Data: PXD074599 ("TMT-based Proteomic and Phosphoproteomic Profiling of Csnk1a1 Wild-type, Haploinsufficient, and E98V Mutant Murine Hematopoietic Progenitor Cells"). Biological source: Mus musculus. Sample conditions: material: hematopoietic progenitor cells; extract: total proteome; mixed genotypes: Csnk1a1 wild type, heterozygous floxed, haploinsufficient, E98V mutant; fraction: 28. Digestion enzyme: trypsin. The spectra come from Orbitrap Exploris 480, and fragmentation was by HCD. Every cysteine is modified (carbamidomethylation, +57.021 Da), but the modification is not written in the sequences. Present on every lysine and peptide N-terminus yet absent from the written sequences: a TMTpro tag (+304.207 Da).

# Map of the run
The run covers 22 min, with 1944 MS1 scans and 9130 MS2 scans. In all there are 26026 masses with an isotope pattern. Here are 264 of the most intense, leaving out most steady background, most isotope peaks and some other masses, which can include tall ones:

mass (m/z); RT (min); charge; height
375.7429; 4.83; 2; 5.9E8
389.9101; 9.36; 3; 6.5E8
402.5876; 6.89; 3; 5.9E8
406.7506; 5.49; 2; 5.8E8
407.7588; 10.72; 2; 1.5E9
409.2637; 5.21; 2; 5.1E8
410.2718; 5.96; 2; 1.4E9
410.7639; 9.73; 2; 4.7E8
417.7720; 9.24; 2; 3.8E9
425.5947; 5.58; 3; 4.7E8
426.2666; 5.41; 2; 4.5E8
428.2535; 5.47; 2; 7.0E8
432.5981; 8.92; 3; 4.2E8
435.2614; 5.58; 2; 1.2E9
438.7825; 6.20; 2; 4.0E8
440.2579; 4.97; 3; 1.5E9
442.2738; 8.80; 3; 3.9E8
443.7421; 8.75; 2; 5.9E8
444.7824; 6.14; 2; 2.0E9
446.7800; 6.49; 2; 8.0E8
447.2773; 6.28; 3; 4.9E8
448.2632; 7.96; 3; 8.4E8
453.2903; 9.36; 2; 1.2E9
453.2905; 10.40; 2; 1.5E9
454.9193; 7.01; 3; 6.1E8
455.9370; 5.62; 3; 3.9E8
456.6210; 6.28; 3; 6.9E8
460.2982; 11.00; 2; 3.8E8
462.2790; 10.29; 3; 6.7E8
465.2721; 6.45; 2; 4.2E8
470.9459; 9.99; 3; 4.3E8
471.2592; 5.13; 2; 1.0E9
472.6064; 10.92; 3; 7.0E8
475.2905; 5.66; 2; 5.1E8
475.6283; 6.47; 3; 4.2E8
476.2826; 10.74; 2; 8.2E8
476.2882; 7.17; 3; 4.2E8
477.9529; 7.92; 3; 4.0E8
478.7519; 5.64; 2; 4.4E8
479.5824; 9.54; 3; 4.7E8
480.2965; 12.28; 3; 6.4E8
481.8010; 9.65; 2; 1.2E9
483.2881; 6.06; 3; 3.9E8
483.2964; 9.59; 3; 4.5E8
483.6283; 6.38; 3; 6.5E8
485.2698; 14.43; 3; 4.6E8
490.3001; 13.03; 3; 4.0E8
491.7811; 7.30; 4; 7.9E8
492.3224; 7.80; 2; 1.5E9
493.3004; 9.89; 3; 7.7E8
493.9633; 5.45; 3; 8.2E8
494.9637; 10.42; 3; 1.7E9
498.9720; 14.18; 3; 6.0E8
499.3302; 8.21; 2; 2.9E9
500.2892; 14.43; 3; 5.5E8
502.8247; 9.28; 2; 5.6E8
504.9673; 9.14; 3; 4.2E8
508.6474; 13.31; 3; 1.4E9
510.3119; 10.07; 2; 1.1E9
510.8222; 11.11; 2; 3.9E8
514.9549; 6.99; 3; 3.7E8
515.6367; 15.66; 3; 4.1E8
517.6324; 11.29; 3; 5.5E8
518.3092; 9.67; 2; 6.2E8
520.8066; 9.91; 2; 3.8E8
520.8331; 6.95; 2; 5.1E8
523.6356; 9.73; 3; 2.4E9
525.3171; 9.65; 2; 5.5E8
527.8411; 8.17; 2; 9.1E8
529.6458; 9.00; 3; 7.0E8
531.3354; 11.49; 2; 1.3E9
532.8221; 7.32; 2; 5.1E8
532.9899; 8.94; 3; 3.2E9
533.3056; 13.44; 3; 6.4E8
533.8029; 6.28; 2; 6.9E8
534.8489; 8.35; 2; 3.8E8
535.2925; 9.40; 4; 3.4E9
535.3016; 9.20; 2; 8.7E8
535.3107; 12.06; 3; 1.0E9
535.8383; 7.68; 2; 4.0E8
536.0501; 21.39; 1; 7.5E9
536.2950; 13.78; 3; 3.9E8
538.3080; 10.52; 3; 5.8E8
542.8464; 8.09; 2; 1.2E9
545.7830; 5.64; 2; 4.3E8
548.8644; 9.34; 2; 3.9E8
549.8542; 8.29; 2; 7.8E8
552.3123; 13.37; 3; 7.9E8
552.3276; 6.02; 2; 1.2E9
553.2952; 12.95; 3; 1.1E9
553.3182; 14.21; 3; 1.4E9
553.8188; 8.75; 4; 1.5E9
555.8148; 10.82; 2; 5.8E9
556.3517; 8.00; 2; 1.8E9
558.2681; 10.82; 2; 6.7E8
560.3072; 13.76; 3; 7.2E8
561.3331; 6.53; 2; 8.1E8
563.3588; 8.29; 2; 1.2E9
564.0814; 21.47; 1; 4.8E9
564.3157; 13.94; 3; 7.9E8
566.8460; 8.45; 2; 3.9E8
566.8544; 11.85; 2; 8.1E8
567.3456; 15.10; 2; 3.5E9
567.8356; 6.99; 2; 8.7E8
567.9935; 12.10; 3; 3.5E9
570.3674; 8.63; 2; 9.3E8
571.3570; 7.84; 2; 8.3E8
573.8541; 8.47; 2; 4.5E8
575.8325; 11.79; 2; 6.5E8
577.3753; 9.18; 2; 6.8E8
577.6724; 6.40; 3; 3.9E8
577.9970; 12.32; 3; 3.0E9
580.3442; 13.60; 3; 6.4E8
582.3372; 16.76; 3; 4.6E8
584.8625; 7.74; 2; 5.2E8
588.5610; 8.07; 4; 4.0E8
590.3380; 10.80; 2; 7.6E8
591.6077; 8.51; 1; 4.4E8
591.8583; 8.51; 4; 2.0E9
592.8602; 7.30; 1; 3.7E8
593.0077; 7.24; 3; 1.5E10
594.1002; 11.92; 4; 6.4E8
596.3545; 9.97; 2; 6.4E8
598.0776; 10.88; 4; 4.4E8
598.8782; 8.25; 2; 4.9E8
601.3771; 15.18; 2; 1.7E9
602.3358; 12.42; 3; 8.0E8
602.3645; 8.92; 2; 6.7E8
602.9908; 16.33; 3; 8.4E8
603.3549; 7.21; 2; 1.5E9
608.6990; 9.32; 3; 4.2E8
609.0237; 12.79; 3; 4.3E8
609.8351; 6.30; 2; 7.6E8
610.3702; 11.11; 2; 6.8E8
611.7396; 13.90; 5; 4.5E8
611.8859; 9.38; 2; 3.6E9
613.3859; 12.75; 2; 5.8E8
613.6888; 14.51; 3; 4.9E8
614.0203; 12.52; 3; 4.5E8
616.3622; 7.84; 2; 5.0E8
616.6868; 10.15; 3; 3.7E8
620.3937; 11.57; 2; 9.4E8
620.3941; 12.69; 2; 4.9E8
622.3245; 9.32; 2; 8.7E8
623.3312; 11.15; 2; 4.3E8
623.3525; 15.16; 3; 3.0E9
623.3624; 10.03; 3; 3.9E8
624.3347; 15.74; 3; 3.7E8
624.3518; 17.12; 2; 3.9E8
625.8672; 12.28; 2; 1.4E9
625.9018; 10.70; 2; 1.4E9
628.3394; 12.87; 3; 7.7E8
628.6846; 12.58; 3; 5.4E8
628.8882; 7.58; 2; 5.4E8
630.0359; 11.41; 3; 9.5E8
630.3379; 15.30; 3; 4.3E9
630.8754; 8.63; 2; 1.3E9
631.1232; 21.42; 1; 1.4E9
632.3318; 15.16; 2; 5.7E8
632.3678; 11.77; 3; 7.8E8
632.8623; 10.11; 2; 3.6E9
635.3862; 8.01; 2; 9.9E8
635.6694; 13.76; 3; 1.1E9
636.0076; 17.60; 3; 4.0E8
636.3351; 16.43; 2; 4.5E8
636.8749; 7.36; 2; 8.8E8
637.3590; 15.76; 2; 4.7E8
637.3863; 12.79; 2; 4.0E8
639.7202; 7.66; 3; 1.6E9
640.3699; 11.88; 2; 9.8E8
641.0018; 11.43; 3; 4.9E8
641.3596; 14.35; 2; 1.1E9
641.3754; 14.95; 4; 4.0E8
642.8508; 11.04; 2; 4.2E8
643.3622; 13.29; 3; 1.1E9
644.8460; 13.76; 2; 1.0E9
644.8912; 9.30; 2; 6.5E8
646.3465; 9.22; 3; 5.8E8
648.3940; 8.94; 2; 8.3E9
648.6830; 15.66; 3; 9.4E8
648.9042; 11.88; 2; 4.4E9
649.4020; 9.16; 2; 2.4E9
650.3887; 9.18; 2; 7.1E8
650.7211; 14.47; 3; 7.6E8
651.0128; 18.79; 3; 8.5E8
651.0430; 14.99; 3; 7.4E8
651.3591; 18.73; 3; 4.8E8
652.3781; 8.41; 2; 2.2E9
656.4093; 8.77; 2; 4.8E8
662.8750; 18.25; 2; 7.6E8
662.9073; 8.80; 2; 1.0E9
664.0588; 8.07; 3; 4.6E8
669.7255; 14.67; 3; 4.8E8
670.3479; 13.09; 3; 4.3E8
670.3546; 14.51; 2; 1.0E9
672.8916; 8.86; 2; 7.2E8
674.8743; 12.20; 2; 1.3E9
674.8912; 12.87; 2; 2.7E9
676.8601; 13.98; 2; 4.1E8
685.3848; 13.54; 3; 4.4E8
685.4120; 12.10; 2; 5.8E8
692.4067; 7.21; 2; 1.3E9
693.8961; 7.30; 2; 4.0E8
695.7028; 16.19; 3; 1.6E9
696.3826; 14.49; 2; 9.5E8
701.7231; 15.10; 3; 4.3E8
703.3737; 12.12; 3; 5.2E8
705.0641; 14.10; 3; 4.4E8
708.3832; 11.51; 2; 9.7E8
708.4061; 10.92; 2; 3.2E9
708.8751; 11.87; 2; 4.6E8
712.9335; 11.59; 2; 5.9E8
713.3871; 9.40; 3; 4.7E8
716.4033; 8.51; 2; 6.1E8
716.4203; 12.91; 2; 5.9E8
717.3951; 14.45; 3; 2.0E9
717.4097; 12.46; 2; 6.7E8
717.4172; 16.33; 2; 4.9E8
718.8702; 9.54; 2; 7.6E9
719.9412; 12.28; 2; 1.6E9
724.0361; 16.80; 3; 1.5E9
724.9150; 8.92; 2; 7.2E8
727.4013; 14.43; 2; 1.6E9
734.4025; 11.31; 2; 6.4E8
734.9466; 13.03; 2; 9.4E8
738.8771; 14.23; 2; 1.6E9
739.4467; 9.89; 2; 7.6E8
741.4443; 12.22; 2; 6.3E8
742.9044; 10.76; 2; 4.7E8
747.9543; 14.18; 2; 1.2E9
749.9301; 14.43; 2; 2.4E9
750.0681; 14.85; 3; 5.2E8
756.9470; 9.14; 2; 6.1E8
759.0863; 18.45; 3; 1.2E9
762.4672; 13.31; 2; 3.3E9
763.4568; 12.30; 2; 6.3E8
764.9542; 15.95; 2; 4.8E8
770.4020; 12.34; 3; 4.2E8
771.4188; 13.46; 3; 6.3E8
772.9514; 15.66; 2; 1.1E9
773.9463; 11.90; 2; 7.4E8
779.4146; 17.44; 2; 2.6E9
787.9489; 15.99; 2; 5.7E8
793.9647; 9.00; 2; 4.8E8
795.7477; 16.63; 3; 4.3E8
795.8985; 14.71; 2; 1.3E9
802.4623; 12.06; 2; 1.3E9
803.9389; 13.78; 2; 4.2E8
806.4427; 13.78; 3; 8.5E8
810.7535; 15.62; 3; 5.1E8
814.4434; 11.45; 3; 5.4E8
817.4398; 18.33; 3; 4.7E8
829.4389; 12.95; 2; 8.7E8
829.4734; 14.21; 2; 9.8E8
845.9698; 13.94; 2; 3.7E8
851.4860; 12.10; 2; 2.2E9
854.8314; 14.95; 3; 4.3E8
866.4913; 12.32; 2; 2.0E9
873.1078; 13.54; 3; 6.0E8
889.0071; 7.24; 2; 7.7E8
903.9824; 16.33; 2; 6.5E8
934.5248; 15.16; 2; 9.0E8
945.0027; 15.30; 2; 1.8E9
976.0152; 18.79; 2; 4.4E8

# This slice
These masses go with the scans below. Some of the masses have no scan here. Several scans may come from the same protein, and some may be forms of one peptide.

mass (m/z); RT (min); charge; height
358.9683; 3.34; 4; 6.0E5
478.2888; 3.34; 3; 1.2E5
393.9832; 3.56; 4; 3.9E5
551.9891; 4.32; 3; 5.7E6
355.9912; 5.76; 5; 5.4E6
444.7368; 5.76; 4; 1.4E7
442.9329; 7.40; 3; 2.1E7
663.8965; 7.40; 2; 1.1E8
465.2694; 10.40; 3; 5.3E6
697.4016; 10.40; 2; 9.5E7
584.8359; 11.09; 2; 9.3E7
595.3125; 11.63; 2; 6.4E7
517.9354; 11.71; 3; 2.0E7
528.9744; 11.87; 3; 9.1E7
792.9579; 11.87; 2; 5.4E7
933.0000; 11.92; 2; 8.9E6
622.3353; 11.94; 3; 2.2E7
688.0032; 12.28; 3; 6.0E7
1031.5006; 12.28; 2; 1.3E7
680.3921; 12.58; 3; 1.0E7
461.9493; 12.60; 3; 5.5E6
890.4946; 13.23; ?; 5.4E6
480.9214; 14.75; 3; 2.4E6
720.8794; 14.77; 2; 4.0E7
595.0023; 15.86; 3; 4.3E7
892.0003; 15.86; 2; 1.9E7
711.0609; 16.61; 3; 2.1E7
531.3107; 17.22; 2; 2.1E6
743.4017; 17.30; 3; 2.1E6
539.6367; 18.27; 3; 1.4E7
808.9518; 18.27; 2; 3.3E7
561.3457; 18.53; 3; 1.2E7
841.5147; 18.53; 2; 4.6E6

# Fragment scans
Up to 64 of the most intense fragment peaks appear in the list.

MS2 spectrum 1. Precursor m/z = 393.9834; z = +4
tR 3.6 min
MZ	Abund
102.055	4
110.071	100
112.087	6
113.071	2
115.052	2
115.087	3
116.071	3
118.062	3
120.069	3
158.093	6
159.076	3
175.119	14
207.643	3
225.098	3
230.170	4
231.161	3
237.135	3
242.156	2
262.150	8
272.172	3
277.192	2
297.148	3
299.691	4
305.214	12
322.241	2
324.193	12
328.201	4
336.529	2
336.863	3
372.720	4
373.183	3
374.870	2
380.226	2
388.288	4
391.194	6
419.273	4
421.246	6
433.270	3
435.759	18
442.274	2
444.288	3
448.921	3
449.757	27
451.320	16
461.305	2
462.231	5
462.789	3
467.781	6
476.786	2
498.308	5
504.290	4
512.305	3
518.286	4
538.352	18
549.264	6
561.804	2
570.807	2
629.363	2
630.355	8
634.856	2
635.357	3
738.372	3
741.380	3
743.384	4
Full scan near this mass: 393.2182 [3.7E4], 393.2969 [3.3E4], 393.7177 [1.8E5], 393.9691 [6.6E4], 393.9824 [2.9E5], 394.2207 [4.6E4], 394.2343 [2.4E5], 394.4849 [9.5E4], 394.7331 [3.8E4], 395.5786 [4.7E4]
Explained peaks:
ion	m/z
y1	451.32
y2	538.35
b1++	231.16
b3++	324.19
b4++	372.72
b5++	421.25
b6++	449.76
b7++	518.29
b8++	561.80
b8+++	374.87
b3-H2O	629.36
b3-NH3	630.36
internal HS	225.10
imm(E)	102.06
imm(H)	110.07
imm(R-NH3)	112.09
intact tag	305.21
Top hit: REGPPGHSK
Estimated probability: 90%
Protein: DNA polymerase delta subunit 4 (Pold4, Q9CWP8)

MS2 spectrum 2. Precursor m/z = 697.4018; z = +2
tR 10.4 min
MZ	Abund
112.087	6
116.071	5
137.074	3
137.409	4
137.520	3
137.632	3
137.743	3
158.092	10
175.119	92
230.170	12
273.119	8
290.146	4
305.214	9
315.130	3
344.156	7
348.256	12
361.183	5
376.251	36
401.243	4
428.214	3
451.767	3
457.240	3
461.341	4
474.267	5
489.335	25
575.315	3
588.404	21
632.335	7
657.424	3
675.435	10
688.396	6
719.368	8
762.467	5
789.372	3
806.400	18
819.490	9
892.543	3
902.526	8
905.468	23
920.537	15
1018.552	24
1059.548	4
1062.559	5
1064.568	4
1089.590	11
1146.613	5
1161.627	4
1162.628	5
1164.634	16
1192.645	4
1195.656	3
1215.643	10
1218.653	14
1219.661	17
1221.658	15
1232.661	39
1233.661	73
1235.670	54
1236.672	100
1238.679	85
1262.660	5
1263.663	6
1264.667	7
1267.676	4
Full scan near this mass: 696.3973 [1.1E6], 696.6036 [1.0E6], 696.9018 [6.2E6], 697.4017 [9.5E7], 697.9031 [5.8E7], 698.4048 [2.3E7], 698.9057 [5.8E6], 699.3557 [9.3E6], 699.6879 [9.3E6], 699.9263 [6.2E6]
Explained peaks:
ion	m/z
y1	175.12
y2	290.15
y3	361.18
y4	474.27
y5	575.32
y6	632.34
y7	719.37
y8	806.40
y9	905.47
y10	1018.55
b1	376.25
b2	489.34
b3	588.40
b4	675.44
b5	762.47
b6	819.49
b7	920.54
y1-NH3	158.09
y2-NH3	273.12
y3-NH3	344.16
y4-NH3	457.24
y8-NH3	789.37
b4-H2O	657.42
b7-H2O	902.53
a1	348.26
a2	461.34
a7	892.54
precursor-H2O++	688.40
imm(R-NH3)	112.09
intact tag	305.21
Top hit: AIVSSGTLADR
Estimated probability: 99%
Protein: CCAAT/enhancer-binding protein zeta (Cebpz, P53569)

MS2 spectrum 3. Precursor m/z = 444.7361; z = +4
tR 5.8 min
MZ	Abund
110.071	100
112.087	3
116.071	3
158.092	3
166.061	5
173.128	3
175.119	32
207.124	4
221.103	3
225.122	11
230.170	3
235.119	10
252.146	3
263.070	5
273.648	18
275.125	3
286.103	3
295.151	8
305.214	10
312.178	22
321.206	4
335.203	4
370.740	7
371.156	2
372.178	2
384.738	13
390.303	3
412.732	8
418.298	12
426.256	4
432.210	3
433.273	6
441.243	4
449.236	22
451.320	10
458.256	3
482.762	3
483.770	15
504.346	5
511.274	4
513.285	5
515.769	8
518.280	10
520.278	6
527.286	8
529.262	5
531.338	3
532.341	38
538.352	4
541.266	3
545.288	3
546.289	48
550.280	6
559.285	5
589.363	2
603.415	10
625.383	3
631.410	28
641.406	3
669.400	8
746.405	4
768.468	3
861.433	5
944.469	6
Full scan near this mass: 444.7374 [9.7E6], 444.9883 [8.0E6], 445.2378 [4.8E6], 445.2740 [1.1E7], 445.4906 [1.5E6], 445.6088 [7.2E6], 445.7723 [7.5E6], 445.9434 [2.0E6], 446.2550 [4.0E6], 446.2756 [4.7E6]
Explained peaks:
ion	m/z
y1	175.12
y2	312.18
y3	449.24
y3++	225.12
y4	546.29
y4++	273.65
y6	746.41
y7	861.43
b1	418.30
b2	532.34
b3	631.41
b4	768.47
b4++	384.74
b5++	458.26
b6++	515.77
b7++	559.29
y1-NH3	158.09
y2-NH3	295.15
y3-NH3	432.21
y4-NH3	529.26
y8-CH4SO	944.47
b7-H2O++	550.28
a1	390.30
a2	504.35
a3	603.42
internal PH-CO	207.12
internal PH	235.12
internal M[Oxidation]D	263.07
internal HH	275.13
internal PHH	372.18
imm(H)	110.07
imm(R-NH3)	112.09
intact tag	305.21
Top hit: LNVHM[Oxidation]DSIPHHR
Estimated probability: 99%
Protein: Thioredoxin reductase-like selenoprotein T (Selenot, P62342)

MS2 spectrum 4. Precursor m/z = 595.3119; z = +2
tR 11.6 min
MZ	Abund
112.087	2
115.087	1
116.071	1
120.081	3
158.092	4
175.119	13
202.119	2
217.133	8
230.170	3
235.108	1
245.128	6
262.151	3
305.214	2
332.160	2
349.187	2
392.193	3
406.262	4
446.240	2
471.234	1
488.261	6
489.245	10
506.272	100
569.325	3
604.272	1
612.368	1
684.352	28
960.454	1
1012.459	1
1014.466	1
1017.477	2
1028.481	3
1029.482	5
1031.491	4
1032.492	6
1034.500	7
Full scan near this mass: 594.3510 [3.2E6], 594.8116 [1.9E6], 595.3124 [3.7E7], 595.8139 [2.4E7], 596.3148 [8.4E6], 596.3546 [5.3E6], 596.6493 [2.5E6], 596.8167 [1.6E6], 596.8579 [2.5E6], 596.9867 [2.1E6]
Explained peaks:
ion	m/z
y1	175.12
y2	262.15
y4	506.27
b1	406.26
b2	569.33
b3	684.35
y1-NH3	158.09
y2-NH3	245.13
y3-NH3	392.19
y4-H2O	488.26
y4-NH3	489.25
y5-NH3	604.27
internal FS	235.11
internal PFS	332.16
imm(R-NH3)	112.09
imm(F)	120.08
intact tag	305.21
Top hit: TYDPFSR
Estimated probability: 98%
Protein: CCAAT/enhancer-binding protein zeta (Cebpz, P53569)

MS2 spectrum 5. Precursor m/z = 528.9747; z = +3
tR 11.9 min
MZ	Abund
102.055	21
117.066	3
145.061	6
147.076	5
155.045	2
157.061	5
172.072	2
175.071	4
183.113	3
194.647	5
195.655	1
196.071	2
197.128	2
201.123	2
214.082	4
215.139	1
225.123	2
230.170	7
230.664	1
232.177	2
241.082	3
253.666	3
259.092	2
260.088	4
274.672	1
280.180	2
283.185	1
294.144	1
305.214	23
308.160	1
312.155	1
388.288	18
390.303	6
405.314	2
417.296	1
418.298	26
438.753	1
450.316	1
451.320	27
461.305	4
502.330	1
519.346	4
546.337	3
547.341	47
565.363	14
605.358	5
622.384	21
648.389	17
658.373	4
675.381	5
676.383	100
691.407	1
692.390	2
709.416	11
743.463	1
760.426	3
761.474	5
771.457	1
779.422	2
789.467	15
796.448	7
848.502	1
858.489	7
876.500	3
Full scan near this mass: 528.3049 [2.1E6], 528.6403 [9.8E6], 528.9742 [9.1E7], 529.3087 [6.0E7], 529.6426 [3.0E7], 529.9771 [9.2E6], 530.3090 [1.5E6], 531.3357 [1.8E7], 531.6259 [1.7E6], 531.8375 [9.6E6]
Explained peaks:
ion	m/z
y1	451.32
y2	565.36
y2++	283.19
y3	622.38
y4	709.42
y5	796.45
b1	418.30
b2	547.34
b3	676.38
b4	789.47
b5	876.50
y2-NH3++	274.67
y3-NH3	605.36
y4-H2O	691.41
y4-NH3	692.39
y5-NH3	779.42
b3-H2O	658.37
b4-H2O	771.46
b5-H2O	858.49
a1	390.30
a2	519.35
a3	648.39
a4	761.47
a5	848.50
internal SG-CO	117.07
internal SG	145.06
internal SS-CO	147.08
internal SS-H2O	157.06
internal GN	172.07
internal SS	175.07
internal LS-H2O	183.11
internal LS	201.12
internal EE-H2O	241.08
internal EE	259.09
imm(E)	102.06
intact tag	305.21
Top hit: LEELSSGNK
Estimated probability: 99%
Protein: a variant or close relative of CCAAT/enhancer-binding protein zeta (Cebpz, P53569)

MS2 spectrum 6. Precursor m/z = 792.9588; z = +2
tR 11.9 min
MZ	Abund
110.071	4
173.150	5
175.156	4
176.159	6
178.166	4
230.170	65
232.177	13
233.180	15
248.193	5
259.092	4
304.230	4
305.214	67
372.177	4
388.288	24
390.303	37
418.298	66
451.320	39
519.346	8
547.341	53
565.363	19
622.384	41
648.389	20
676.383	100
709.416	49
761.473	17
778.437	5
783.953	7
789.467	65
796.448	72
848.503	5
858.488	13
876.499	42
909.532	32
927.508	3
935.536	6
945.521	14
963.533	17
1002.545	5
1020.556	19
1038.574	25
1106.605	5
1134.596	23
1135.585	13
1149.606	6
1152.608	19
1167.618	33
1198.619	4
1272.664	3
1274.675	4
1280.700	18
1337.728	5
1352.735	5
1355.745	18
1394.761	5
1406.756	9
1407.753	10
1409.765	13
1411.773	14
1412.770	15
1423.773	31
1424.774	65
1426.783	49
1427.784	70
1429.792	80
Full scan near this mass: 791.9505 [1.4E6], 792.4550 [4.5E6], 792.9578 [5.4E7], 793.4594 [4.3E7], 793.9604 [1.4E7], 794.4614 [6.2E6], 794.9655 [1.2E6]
Same neutral mass as scan 5, at another charge and at about the same time. Shared peaks include scan 5's b3, b4, b5, y1, y2, y3, y4 and y5.
Explained peaks:
ion	m/z
y1	451.32
y2	565.36
y3	622.38
y4	709.42
y5	796.45
y6	909.53
y7	1038.57
y8	1167.62
b1	418.30
b2	547.34
b3	676.38
b4	789.47
b5	876.50
b6	963.53
b7	1020.56
b8	1134.60
y5-H2O	778.44
y8-H2O	1149.61
b5-H2O	858.49
b6-H2O	945.52
b7-H2O	1002.55
a1	390.30
a2	519.35
a3	648.39
a4	761.47
a5	848.50
a6	935.54
a8	1106.61
precursor-H2O++	783.95
internal EE	259.09
internal EEL	372.18
intact tag	305.21
Top hit: LEELSSGNK
Estimated probability: 99%
Protein: a variant or close relative of CCAAT/enhancer-binding protein zeta (Cebpz, P53569)

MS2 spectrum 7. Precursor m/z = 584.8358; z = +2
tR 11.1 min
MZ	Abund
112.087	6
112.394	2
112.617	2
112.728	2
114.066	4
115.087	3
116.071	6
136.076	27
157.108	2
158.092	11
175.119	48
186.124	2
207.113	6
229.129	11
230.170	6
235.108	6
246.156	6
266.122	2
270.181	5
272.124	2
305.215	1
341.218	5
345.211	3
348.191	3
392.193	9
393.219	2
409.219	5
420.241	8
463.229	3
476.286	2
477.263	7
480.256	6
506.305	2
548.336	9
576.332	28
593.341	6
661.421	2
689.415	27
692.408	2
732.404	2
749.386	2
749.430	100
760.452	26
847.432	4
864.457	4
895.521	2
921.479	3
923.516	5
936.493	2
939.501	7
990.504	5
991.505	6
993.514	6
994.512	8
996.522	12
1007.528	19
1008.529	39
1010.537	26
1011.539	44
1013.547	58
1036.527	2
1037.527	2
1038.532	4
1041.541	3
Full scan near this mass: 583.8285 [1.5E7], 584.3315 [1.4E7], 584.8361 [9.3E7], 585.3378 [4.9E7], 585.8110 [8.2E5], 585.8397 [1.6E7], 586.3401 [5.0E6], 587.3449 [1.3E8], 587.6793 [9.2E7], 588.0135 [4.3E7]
Explained peaks:
ion	m/z
y1	175.12
y2	246.16
y3	409.22
y4	480.26
y5	593.34
y6	692.41
y7	749.43
b1	420.24
b2	477.26
b3	576.33
b4	689.42
b5	760.45
b6	923.52
y1-H2O	157.11
y1-NH3	158.09
y2-NH3	229.13
y3-NH3	392.19
y4-NH3	463.23
y7-NH3	732.40
a3	548.34
a4	661.42
a6	895.52
internal AY-CO	207.11
internal AY	235.11
internal GVL	270.18
internal GVLA	341.22
internal LAY	348.19
imm(R-NH3)	112.09
imm(Y)	136.08
intact tag	305.22
Top hit: DGVLAYAR
Estimated probability: 99%
Protein: Protein RRP5 homolog (Pdcd11, Q6NS46)

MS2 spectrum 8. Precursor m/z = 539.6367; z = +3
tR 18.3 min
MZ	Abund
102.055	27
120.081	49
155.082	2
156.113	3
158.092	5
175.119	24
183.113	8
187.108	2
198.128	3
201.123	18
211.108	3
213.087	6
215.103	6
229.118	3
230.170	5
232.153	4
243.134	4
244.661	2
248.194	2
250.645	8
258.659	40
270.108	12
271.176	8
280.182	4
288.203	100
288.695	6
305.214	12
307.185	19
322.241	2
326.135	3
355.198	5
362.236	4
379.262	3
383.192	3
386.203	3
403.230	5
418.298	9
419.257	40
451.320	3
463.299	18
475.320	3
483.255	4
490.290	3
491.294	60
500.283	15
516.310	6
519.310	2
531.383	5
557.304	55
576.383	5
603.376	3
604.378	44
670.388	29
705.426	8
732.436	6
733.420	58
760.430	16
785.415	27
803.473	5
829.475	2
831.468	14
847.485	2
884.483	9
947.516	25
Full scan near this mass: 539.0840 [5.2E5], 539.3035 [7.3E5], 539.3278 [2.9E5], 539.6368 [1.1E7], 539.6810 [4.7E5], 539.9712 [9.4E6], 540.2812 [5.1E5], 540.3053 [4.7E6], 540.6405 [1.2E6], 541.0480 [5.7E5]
Explained peaks:
ion	m/z
y1	175.12
y2	288.20
y3	403.23
y4	500.28
y4++	250.65
y5	557.30
y6	670.39
y7	785.42
y8	884.48
b1	491.29
b2	604.38
b3	733.42
b5	947.52
y1-NH3	158.09
y2-NH3	271.18
y3-NH3	386.20
y4-NH3	483.26
a1	463.30
a2	576.38
a3	705.43
internal GP	155.08
internal VD-CO	187.11
internal EV-CO	201.12
internal EV-H2O	211.11
internal PD	213.09
internal VD	215.10
internal EV	229.12
internal LE	243.13
internal GPD	270.11
internal DIGP	383.19
imm(E)	102.06
intact tag	305.21
Top hit: WLEVDIGPDIR
Estimated probability: 99%
Protein: Protein RRP5 homolog (Pdcd11, Q6NS46)

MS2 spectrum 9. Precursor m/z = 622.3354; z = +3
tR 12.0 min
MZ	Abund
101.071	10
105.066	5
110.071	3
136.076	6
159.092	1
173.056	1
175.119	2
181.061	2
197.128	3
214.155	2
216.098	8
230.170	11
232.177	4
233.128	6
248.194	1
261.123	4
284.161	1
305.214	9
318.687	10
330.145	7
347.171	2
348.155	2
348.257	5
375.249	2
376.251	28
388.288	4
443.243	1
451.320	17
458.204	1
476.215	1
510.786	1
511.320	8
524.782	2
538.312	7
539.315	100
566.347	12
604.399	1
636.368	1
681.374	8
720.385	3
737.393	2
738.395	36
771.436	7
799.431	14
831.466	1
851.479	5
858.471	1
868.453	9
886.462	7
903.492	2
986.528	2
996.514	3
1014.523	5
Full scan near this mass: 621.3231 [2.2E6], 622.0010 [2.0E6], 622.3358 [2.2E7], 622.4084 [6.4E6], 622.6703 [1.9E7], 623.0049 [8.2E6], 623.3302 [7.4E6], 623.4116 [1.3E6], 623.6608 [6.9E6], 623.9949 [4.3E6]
Explained peaks:
ion	m/z
y1	451.32
y2	566.35
y3	681.37
y4	738.40
y5	851.48
b1	376.25
b2	539.32
b3	636.37
b4	799.43
b5	886.46
b6	1014.52
y4-H2O	720.39
y7-H2O++	524.78
b5-H2O	868.45
b6-H2O	996.51
a1	348.26
a2	511.32
a4	771.44
a5	858.47
a6	986.53
internal GD	173.06
internal SQ	216.10
internal YP-CO	233.13
internal YP	261.12
internal PYS-H2O	330.15
internal PYS	348.16
internal PYSQ	476.22
imm(Q)	101.07
imm(Y)	136.08
intact tag	305.21
Top hit: AYPYSQIGDDK
Estimated probability: 99%
Protein: CCAAT/enhancer-binding protein zeta (Cebpz, P53569)

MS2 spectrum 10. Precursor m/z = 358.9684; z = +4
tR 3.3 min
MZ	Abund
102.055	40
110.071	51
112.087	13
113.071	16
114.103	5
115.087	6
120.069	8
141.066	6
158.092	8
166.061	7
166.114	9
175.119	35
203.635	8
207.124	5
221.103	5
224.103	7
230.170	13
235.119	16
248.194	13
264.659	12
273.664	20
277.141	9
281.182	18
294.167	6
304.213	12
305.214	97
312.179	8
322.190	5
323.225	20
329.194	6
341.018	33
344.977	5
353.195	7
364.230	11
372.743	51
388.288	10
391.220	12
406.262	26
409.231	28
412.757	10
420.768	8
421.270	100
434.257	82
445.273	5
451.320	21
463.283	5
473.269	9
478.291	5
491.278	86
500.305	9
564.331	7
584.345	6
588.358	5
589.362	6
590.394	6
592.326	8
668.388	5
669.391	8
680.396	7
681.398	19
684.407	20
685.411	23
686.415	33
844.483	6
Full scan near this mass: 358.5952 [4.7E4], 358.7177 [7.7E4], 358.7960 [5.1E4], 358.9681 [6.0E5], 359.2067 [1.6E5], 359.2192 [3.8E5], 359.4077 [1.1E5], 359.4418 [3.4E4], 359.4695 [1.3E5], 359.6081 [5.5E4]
Explained peaks:
ion	m/z
y1	451.32
y2++	304.21
y3++	372.74
y4++	421.27
y4+++	281.18
y6++	500.31
b1	434.26
b2	491.28
b3	592.33
y2-NH3	590.39
y3-NH3++	364.23
y4-NH3++	412.76
b2-H2O	473.27
a1	406.26
a2	463.28
a3	564.33
precursor+++	478.29
internal PH-CO	207.12
internal PH	235.12
internal HR	294.17
internal PHR	391.22
imm(E)	102.06
imm(H)	110.07
imm(R-NH3)	112.09
intact tag	305.21
Top hit: EGTPHRK
Estimated probability: 95%
Protein: Chromodomain-helicase-DNA-binding protein 9 (Chd9, Q8BYH8)

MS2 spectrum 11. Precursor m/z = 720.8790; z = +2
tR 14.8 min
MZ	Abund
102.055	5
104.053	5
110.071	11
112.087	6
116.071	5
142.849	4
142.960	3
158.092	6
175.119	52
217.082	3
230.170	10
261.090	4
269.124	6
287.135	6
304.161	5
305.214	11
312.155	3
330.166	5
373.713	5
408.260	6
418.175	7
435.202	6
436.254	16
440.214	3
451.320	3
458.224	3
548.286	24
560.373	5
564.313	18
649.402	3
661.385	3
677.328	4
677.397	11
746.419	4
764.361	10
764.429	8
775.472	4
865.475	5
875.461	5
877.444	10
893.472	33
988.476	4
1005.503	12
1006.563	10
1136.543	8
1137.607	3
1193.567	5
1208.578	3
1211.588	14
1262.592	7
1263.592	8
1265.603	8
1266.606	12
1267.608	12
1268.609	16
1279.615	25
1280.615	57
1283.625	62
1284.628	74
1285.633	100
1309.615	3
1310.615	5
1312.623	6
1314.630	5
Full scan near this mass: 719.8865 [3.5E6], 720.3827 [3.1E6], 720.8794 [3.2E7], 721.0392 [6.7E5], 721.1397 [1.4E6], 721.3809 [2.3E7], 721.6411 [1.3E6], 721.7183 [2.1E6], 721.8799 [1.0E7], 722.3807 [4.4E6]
Explained peaks:
ion	m/z
y1	175.12
y2	304.16
y3	435.20
y4	548.29
y5	677.33
y6	764.36
y7	877.44
y8	1005.50
b1	436.25
b2	564.31
b3	677.40
b4	764.43
b5	893.47
b6	1006.56
y1-NH3	158.09
y2-NH3	287.14
y3-NH3	418.18
y5-H2O++	330.17
y8-NH3	988.48
b4-H2O	746.42
b5-H2O	875.46
a1	408.26
a3	649.40
a5	865.48
internal QLSE	458.22
imm(E)	102.06
imm(M)	104.05
imm(R-NH3)	112.09
intact tag	305.21
Top hit: MQLSEIMER
Estimated probability: 99%
Protein: Nucleolar protein 14 (Nop14, Q8R3N1)

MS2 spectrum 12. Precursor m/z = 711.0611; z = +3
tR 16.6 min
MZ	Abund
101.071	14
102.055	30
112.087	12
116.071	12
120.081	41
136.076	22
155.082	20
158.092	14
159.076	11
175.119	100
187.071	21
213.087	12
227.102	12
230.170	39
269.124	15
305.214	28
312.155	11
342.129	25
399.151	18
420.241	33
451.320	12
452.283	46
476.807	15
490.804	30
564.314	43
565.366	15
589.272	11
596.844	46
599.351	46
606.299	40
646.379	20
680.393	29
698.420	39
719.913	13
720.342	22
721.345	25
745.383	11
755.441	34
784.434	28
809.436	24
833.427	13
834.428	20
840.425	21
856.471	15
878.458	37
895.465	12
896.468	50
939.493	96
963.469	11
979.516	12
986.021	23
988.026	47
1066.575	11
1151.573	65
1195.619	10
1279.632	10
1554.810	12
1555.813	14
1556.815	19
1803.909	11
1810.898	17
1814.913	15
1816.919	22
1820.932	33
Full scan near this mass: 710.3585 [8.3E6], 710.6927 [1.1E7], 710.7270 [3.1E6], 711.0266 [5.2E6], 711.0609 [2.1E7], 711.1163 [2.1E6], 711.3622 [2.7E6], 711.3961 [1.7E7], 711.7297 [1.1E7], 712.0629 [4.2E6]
Explained peaks:
ion	m/z
y1	175.12
y4	564.31
y6	840.43
y7	939.49
y9	1151.57
y10	1279.63
y11++	856.47
b1	420.24
b3++	490.80
b5++	596.84
b6++	646.38
b7++	719.91
b8++	784.43
y1-NH3	158.09
internal PDV	312.16
imm(Q)	101.07
imm(E)	102.06
imm(R-NH3)	112.09
imm(F)	120.08
intact tag	305.21
Top hit: DKQPDVFEFLER
Estimated probability: 99%
Protein: CCAAT/enhancer-binding protein zeta (Cebpz, P53569)

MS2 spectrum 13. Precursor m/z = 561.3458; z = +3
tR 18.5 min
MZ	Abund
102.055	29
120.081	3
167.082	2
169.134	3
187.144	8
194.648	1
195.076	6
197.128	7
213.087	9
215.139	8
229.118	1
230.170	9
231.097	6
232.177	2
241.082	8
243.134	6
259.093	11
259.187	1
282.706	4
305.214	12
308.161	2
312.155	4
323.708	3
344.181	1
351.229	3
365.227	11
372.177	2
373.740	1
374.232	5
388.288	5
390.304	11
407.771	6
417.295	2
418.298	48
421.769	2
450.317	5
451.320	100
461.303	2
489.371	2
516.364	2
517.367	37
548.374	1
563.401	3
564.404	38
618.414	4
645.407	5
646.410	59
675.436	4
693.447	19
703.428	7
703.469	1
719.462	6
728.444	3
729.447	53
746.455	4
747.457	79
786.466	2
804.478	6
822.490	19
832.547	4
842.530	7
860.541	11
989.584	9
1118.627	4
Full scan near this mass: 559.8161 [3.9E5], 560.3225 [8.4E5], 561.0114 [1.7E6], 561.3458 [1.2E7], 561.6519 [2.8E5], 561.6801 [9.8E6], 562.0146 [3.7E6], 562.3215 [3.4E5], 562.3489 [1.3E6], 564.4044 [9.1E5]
Explained peaks:
ion	m/z
y1	451.32
y2	564.40
y2++	282.71
y3	693.45
y4	822.49
b1	418.30
b2	517.37
b3	646.41
b4	747.46
b5	860.54
b6	989.58
b7	1118.63
y3-H2O	675.44
y4-H2O	804.48
b4-H2O	729.45
b5-H2O	842.53
a1	390.30
a2	489.37
a3	618.41
a4	719.46
a5	832.55
internal TI-CO	187.14
internal TI-H2O	197.13
internal ET-H2O	213.09
internal TI	215.14
internal VE	229.12
internal ET	231.10
internal EE-H2O	241.08
internal IE	243.13
internal EE	259.09
internal ETI	344.18
internal IEE	372.18
imm(E)	102.06
intact tag	305.21
Top hit: IVETIEELK
Estimated probability: 99%
Protein: Zinc finger MYM-type protein 3 (Zmym3, Q9JLM4)

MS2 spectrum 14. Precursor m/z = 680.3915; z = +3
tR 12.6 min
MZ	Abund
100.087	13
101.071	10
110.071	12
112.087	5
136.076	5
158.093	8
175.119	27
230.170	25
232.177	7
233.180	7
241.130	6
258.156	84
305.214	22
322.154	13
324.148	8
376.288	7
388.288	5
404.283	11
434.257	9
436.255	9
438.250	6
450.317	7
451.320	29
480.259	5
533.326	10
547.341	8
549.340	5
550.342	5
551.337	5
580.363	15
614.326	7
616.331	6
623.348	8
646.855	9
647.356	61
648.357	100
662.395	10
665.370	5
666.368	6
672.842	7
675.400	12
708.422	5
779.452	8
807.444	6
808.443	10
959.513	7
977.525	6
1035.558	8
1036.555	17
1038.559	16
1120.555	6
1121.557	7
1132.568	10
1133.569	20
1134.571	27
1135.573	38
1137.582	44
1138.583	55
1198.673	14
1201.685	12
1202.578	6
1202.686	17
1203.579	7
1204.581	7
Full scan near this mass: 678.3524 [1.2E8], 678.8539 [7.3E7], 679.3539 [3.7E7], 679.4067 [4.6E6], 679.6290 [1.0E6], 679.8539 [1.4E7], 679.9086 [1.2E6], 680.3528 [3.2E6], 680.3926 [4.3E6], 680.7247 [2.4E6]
Explained peaks:
ion	m/z
y1	451.32
y2	580.36
y3	708.42
b1	434.26
b2	547.34
b3	675.40
b6	977.53
b6-H2O	959.51
imm(Q)	101.07
intact tag	305.21
Top hit: ELQSQSLLQQEK
Estimated probability: 90%
Protein: Hyaluronan mediated motility receptor (Hmmr, Q00547)

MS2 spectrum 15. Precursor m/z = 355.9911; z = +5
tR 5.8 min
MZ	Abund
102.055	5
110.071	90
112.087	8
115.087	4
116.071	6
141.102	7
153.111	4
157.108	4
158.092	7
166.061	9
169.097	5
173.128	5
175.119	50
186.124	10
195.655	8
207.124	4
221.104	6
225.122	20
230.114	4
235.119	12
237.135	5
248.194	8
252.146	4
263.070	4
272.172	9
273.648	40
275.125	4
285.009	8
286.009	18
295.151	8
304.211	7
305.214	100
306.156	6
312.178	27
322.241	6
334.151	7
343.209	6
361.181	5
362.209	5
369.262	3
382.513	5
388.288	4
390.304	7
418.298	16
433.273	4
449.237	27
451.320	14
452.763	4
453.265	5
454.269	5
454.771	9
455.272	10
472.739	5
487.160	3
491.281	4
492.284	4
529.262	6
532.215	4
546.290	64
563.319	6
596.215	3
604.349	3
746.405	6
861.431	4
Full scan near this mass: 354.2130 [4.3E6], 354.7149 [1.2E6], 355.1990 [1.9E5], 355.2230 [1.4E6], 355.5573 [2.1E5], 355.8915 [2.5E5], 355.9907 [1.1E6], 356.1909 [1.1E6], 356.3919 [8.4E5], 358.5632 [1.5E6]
Same neutral mass as scan 3, in a different charge state and at about the same time. The peaks in common include scan 3's y1, y2, y3, y3++, y4, y4++, y6 and y7.
Explained peaks:
ion	m/z
y1	175.12
y2	312.18
y3	449.24
y3++	225.12
y4	546.29
y4++	273.65
y6	746.41
y7	861.43
y9+++	382.51
b1	418.30
y1-H2O	157.11
y1-NH3	158.09
y2-NH3	295.15
y4-NH3	529.26
a1	390.30
internal PH-CO	207.12
internal PH	235.12
internal VH	237.14
internal M[Oxidation]D	263.07
internal HH	275.13
internal HM[Oxidation]DS	487.16
imm(H)	110.07
imm(R-NH3)	112.09
intact tag	305.21
Top hit: LNVHM[Oxidation]DSIPHHR
Estimated probability: 99%
Protein: Thioredoxin reductase-like selenoprotein T (Selenot, P62342)

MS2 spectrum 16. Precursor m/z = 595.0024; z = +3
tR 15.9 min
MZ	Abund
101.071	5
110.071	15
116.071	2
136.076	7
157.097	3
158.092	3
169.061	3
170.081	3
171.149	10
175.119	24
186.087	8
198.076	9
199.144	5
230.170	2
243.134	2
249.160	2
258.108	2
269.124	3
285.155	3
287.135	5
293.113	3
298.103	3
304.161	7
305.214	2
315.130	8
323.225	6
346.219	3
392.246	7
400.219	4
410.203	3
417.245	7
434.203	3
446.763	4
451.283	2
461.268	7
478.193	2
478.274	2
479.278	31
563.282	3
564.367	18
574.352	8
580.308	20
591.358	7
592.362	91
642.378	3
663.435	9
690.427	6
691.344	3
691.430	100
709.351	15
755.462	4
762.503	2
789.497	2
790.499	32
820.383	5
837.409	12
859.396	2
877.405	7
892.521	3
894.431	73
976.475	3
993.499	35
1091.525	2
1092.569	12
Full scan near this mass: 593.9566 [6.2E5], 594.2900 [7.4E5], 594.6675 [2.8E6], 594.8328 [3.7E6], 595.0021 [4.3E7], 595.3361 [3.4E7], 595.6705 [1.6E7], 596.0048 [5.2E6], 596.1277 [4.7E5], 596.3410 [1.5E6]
Explained peaks:
ion	m/z
y1	175.12
y2	304.16
y3	417.25
y4	580.31
y5	709.35
y6	837.41
y7	894.43
y8	993.50
y9	1092.57
b1	392.25
b2	479.28
b3	592.36
b4	691.43
b5	790.50
y1-NH3	158.09
y2-NH3	287.14
y3-NH3	400.22
y4-NH3	563.28
y5-H2O	691.34
y6-NH3	820.38
y6-H2O++	410.20
y7-NH3	877.41
y8-NH3	976.48
b2-H2O	461.27
b3-H2O	574.35
a2	451.28
a3	564.37
a4	663.44
a5	762.50
internal VG	157.10
internal VV-CO	171.15
internal GQ	186.09
internal VV	199.14
internal LE	243.13
internal QE	258.11
internal VGQ	285.16
internal EY	293.11
internal GQE	315.13
internal GQEY	478.19
imm(Q)	101.07
imm(Y)	136.08
intact tag	305.21
Top hit: SSLVVVGQEYLER
Estimated probability: 99%
Protein: Malonate--CoA ligase ACSF3, mitochondrial (Acsf3, Q3URE1)

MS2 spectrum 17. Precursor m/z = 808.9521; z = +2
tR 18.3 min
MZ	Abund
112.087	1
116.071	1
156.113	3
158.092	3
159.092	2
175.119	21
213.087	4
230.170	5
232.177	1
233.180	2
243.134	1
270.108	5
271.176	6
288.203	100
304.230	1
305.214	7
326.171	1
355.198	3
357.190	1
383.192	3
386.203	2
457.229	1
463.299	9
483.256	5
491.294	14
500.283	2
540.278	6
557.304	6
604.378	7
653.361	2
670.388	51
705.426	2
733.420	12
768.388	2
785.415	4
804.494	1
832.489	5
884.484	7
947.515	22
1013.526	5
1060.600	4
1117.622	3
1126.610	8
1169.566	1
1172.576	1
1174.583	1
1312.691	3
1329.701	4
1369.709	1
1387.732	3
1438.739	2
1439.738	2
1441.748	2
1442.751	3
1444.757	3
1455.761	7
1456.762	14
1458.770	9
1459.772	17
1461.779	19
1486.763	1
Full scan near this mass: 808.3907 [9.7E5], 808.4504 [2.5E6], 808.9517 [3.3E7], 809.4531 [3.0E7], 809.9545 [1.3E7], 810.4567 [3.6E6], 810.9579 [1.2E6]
Same neutral mass as scan 8, in a different charge state and at about the same time. Recurring here: that scan's b5, y1, y2, y4, y5, y6, y7 and y8.
Explained peaks:
ion	m/z
y1	175.12
y2	288.20
y4	500.28
y5	557.30
y6	670.39
y7	785.42
y8	884.48
y9	1013.53
y10	1126.61
b1	491.29
b2	604.38
b3	733.42
b4	832.49
b5	947.52
b6	1060.60
b7	1117.62
b9	1329.70
y1-NH3	158.09
y2-NH3	271.18
y3-NH3	386.20
y4-NH3	483.26
y5-NH3	540.28
y6-NH3	653.36
y7-NH3	768.39
a1	463.30
a3	705.43
a4	804.49
internal PD	213.09
internal LE	243.13
internal GPD	270.11
internal PDI	326.17
internal DIGP	383.19
internal LEVD	457.23
imm(R-NH3)	112.09
imm(W)	159.09
intact tag	305.21
Top hit: WLEVDIGPDIR
Estimated probability: 99%
Protein: Protein RRP5 homolog (Pdcd11, Q6NS46)

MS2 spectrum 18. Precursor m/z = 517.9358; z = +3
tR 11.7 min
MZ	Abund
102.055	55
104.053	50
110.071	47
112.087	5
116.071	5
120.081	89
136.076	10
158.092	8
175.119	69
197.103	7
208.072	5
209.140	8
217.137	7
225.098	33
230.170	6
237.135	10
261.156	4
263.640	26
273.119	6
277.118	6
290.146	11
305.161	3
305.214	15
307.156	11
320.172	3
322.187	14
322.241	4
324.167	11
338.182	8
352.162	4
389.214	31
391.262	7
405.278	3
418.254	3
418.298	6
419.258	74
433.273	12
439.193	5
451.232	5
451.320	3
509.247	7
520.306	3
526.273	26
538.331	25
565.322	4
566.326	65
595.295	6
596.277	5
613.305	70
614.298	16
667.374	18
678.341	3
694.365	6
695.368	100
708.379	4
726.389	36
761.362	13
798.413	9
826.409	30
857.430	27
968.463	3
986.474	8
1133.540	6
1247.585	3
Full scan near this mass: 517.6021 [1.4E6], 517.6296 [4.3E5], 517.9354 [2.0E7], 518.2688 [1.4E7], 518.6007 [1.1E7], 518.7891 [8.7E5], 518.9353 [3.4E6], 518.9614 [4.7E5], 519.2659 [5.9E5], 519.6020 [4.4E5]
Explained peaks:
ion	m/z
y1	175.12
y2	290.15
y3	389.21
y4	526.27
y4++	263.64
y5	613.31
y5++	307.16
y6	726.39
y7	857.43
y8	986.47
y9	1133.54
b1	419.26
b2	566.33
b3	695.37
b4	826.41
y1-NH3	158.09
y2-NH3	273.12
y4-NH3	509.25
y5-H2O	595.30
y5-NH3	596.28
y6-H2O	708.38
y8-H2O	968.46
b3-NH3	678.34
a1	391.26
a2	538.33
a3	667.37
a4	798.41
internal SH-CO	197.10
internal HV-CO	209.14
internal SH	225.10
internal HV	237.14
internal FE	277.12
internal LSH-H2O	320.17
internal SHV	324.17
internal LSH	338.18
internal HVD	352.16
internal SHVD	439.19
imm(E)	102.06
imm(M)	104.05
imm(H)	110.07
imm(R-NH3)	112.09
imm(F)	120.08
intact tag	305.21
Top hit: NFEMLSHVDR
Estimated probability: 99%
Protein: Zinc finger MYM-type protein 3 (Zmym3, Q9JLM4)

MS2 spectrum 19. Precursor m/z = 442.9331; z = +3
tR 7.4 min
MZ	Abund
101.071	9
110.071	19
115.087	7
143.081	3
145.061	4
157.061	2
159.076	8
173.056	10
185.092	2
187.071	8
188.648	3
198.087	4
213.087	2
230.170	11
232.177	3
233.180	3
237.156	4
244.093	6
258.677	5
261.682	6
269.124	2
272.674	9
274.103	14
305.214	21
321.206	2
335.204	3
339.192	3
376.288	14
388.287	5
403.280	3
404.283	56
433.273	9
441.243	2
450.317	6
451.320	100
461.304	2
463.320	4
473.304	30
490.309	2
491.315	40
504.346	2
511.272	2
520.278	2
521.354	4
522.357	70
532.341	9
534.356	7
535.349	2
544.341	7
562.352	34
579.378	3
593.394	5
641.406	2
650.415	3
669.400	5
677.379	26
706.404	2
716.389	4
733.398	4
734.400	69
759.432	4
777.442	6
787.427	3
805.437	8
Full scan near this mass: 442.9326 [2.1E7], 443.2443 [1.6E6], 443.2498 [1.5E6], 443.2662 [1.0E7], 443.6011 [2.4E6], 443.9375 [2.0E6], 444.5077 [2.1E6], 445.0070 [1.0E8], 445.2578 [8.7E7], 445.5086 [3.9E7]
Explained peaks:
ion	m/z
y1	451.32
y2	522.36
y2++	261.68
y3	593.39
y4	650.42
b1	404.28
b2	491.32
b3	562.35
b4	677.38
b5	734.40
b6	805.44
y2-H2O	504.35
b2-H2O	473.30
b3-H2O	544.34
b5-H2O	716.39
b6-H2O	787.43
a1	376.29
a2	463.32
a3	534.36
a5	706.40
a6	777.44
internal AA-CO	115.09
internal AA	143.08
internal DG-CO	145.06
internal SA	159.08
internal DG	173.06
internal AD	187.07
internal ADG	244.09
internal SAD	274.10
intact tag	305.21
Top hit: VSADGAAK
Estimated probability: 99%
Protein: Non-histone chromosomal protein HMG-14 (Hmgn1, P18608)

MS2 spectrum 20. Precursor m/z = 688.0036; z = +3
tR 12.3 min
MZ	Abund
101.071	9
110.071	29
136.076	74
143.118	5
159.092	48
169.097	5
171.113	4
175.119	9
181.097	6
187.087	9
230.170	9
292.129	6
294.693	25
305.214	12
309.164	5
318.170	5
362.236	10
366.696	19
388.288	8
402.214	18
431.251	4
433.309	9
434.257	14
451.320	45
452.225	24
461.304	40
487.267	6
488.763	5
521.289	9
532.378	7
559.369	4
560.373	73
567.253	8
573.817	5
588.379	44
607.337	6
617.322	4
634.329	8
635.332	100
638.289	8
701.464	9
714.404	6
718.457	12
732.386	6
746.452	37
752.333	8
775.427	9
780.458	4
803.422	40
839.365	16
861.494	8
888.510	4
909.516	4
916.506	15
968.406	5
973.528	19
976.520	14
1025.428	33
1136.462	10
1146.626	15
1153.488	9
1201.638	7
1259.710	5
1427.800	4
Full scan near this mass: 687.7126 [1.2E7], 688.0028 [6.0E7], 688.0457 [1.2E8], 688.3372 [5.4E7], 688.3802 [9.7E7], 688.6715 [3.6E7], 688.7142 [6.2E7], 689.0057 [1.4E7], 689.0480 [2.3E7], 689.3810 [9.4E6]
Explained peaks:
ion	m/z
y1	175.12
y3	452.23
y4	567.25
y5	638.29
y6	752.33
y7	839.37
y8	968.41
y9	1025.43
y10	1153.49
b1	362.24
b2	461.30
b3	560.37
b4	746.45
b5	909.52
y10-NH3	1136.46
a2	433.31
a3	532.38
a4	718.46
internal YQ	292.13
imm(Q)	101.07
imm(Y)	136.08
imm(W)	159.09
intact tag	305.21
Top hit: GVVWYQGESNADYNR
Estimated probability: 99%
Protein: Sialate O-acetylesterase (Siae, P70665)

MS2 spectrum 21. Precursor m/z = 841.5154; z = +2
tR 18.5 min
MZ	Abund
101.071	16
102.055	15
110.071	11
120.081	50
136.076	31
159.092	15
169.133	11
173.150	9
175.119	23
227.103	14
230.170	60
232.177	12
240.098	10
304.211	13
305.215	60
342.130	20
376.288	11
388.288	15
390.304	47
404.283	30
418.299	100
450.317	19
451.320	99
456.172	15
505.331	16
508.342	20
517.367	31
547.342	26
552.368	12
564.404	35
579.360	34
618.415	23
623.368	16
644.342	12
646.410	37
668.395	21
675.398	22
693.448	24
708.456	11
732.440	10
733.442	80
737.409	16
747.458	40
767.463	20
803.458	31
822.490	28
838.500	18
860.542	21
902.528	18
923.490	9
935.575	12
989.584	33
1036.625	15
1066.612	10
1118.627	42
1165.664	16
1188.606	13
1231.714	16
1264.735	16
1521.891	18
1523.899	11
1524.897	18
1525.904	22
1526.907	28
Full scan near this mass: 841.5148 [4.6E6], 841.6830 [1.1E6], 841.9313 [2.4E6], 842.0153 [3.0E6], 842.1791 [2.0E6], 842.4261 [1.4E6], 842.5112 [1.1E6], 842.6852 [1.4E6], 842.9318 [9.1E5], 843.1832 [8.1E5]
The same neutral mass as scan 13, at another charge and at about the same time. The peaks in common include that scan's b4, b5, b6, b7, y1, y2, y3 and y4.
Explained peaks:
ion	m/z
y1	451.32
y2	564.40
y3	693.45
y4	822.49
y5	935.58
y6	1036.63
y7	1165.66
y8	1264.74
b1	418.30
b2	517.37
b3	646.41
b4	747.46
b5	860.54
b6	989.58
b7	1118.63
b8	1231.71
a1	390.30
a3	618.42
imm(E)	102.06
intact tag	305.22
Top hit: IVETIEELK
Estimated probability: 99%
Protein: Zinc finger MYM-type protein 3 (Zmym3, Q9JLM4)

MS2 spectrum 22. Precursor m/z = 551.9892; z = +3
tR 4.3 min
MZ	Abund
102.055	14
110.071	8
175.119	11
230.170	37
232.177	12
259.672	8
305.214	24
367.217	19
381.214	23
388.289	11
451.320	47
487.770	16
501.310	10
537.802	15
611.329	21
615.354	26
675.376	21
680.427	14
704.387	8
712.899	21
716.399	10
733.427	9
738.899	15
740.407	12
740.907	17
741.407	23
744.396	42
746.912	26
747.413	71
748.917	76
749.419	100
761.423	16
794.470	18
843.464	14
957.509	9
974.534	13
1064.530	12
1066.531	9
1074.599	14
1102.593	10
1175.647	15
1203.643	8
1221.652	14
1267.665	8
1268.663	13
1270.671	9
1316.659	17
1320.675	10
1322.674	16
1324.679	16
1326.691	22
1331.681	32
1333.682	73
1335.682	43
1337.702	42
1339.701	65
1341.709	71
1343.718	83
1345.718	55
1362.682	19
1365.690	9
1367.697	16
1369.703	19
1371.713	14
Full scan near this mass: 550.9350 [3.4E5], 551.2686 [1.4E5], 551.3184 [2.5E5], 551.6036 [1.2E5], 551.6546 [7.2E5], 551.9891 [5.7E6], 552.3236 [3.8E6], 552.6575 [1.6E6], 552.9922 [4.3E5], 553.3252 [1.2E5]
Explained peaks:
ion	m/z
y1	451.32
y3	680.43
y4	794.47
b2++	259.67
b4	761.42
b4++	381.21
b6	974.53
b6++	487.77
b7	1102.59
b8	1203.64
b2-NH3	501.31
b3-NH3	615.35
b4-NH3	744.40
b5-NH3	843.46
b6-NH3	957.51
a4	733.43
a7	1074.60
a8	1175.65
imm(E)	102.06
intact tag	305.21
Top hit: GRNEVNQTK
Estimated probability: 99%
Protein: tRNA-specific adenosine deaminase 2 (Adat2, Q6P6J0)

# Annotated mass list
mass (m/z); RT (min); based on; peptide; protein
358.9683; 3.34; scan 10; EGTPHRK; Chd9
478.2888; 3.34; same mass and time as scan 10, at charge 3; EGTPHRK; Chd9
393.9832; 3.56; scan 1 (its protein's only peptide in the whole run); REGPPGHSK; Pold4 (rests on one peptide)
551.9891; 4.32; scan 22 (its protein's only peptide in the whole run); GRNEVNQTK; Adat2 (rests on one peptide)
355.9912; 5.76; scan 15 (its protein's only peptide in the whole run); LNVHM[Oxidation]DSIPHHR; Selenot (rests on one peptide)
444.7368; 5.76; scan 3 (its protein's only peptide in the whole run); LNVHM[Oxidation]DSIPHHR; Selenot (rests on one peptide)
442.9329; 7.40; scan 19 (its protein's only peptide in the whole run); VSADGAAK; Hmgn1 (rests on one peptide)
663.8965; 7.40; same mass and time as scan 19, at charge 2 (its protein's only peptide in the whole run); VSADGAAK; Hmgn1 (rests on one peptide)
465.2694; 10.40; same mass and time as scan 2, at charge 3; AIVSSGTLADR; Cebpz
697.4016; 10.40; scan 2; AIVSSGTLADR; Cebpz
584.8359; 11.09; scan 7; DGVLAYAR; Pdcd11
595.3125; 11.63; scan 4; TYDPFSR; Cebpz
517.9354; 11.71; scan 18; NFEMLSHVDR; Zmym3
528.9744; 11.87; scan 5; LEELSSGNK; a variant or close relative of Cebpz
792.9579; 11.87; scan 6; LEELSSGNK; a variant or close relative of Cebpz
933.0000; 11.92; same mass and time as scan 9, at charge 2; AYPYSQIGDDK; Cebpz
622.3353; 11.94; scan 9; AYPYSQIGDDK; Cebpz
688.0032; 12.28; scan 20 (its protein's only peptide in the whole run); GVVWYQGESNADYNR; Siae (rests on one peptide)
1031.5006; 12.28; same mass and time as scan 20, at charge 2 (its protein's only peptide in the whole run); GVVWYQGESNADYNR; Siae (rests on one peptide)
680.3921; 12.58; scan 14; ELQSQSLLQQEK; Hmmr
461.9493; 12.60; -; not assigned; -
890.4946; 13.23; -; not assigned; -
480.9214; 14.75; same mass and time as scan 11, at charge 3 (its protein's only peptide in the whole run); MQLSEIMER; Nop14 (rests on one peptide)
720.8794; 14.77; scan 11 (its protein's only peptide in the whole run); MQLSEIMER; Nop14 (rests on one peptide)
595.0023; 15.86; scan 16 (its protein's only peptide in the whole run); SSLVVVGQEYLER; Acsf3 (rests on one peptide)
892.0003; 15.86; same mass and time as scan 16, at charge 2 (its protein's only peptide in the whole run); SSLVVVGQEYLER; Acsf3 (rests on one peptide)
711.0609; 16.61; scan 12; DKQPDVFEFLER; Cebpz
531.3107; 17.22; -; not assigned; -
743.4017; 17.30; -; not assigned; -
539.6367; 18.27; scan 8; WLEVDIGPDIR; Pdcd11
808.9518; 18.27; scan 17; WLEVDIGPDIR; Pdcd11
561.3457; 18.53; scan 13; IVETIEELK; Zmym3
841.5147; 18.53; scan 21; IVETIEELK; Zmym3

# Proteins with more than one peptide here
- Scans 2, 4, 5, 6, 9 and 12: 5 peptides of CCAAT/enhancer-binding protein zeta (Cebpz, P53569) or of its close relatives.
- Scans 7, 8 and 17: 2 peptides of Protein RRP5 homolog (Pdcd11, Q6NS46). These scans cover residues 388-395 and 1176-1186 of its 1862 residues.
- Scans 13, 18 and 21: 2 peptides of Zinc finger MYM-type protein 3 (Zmym3, Q9JLM4). These scans cover residues 509-518 and 913-921 of its 1370 residues.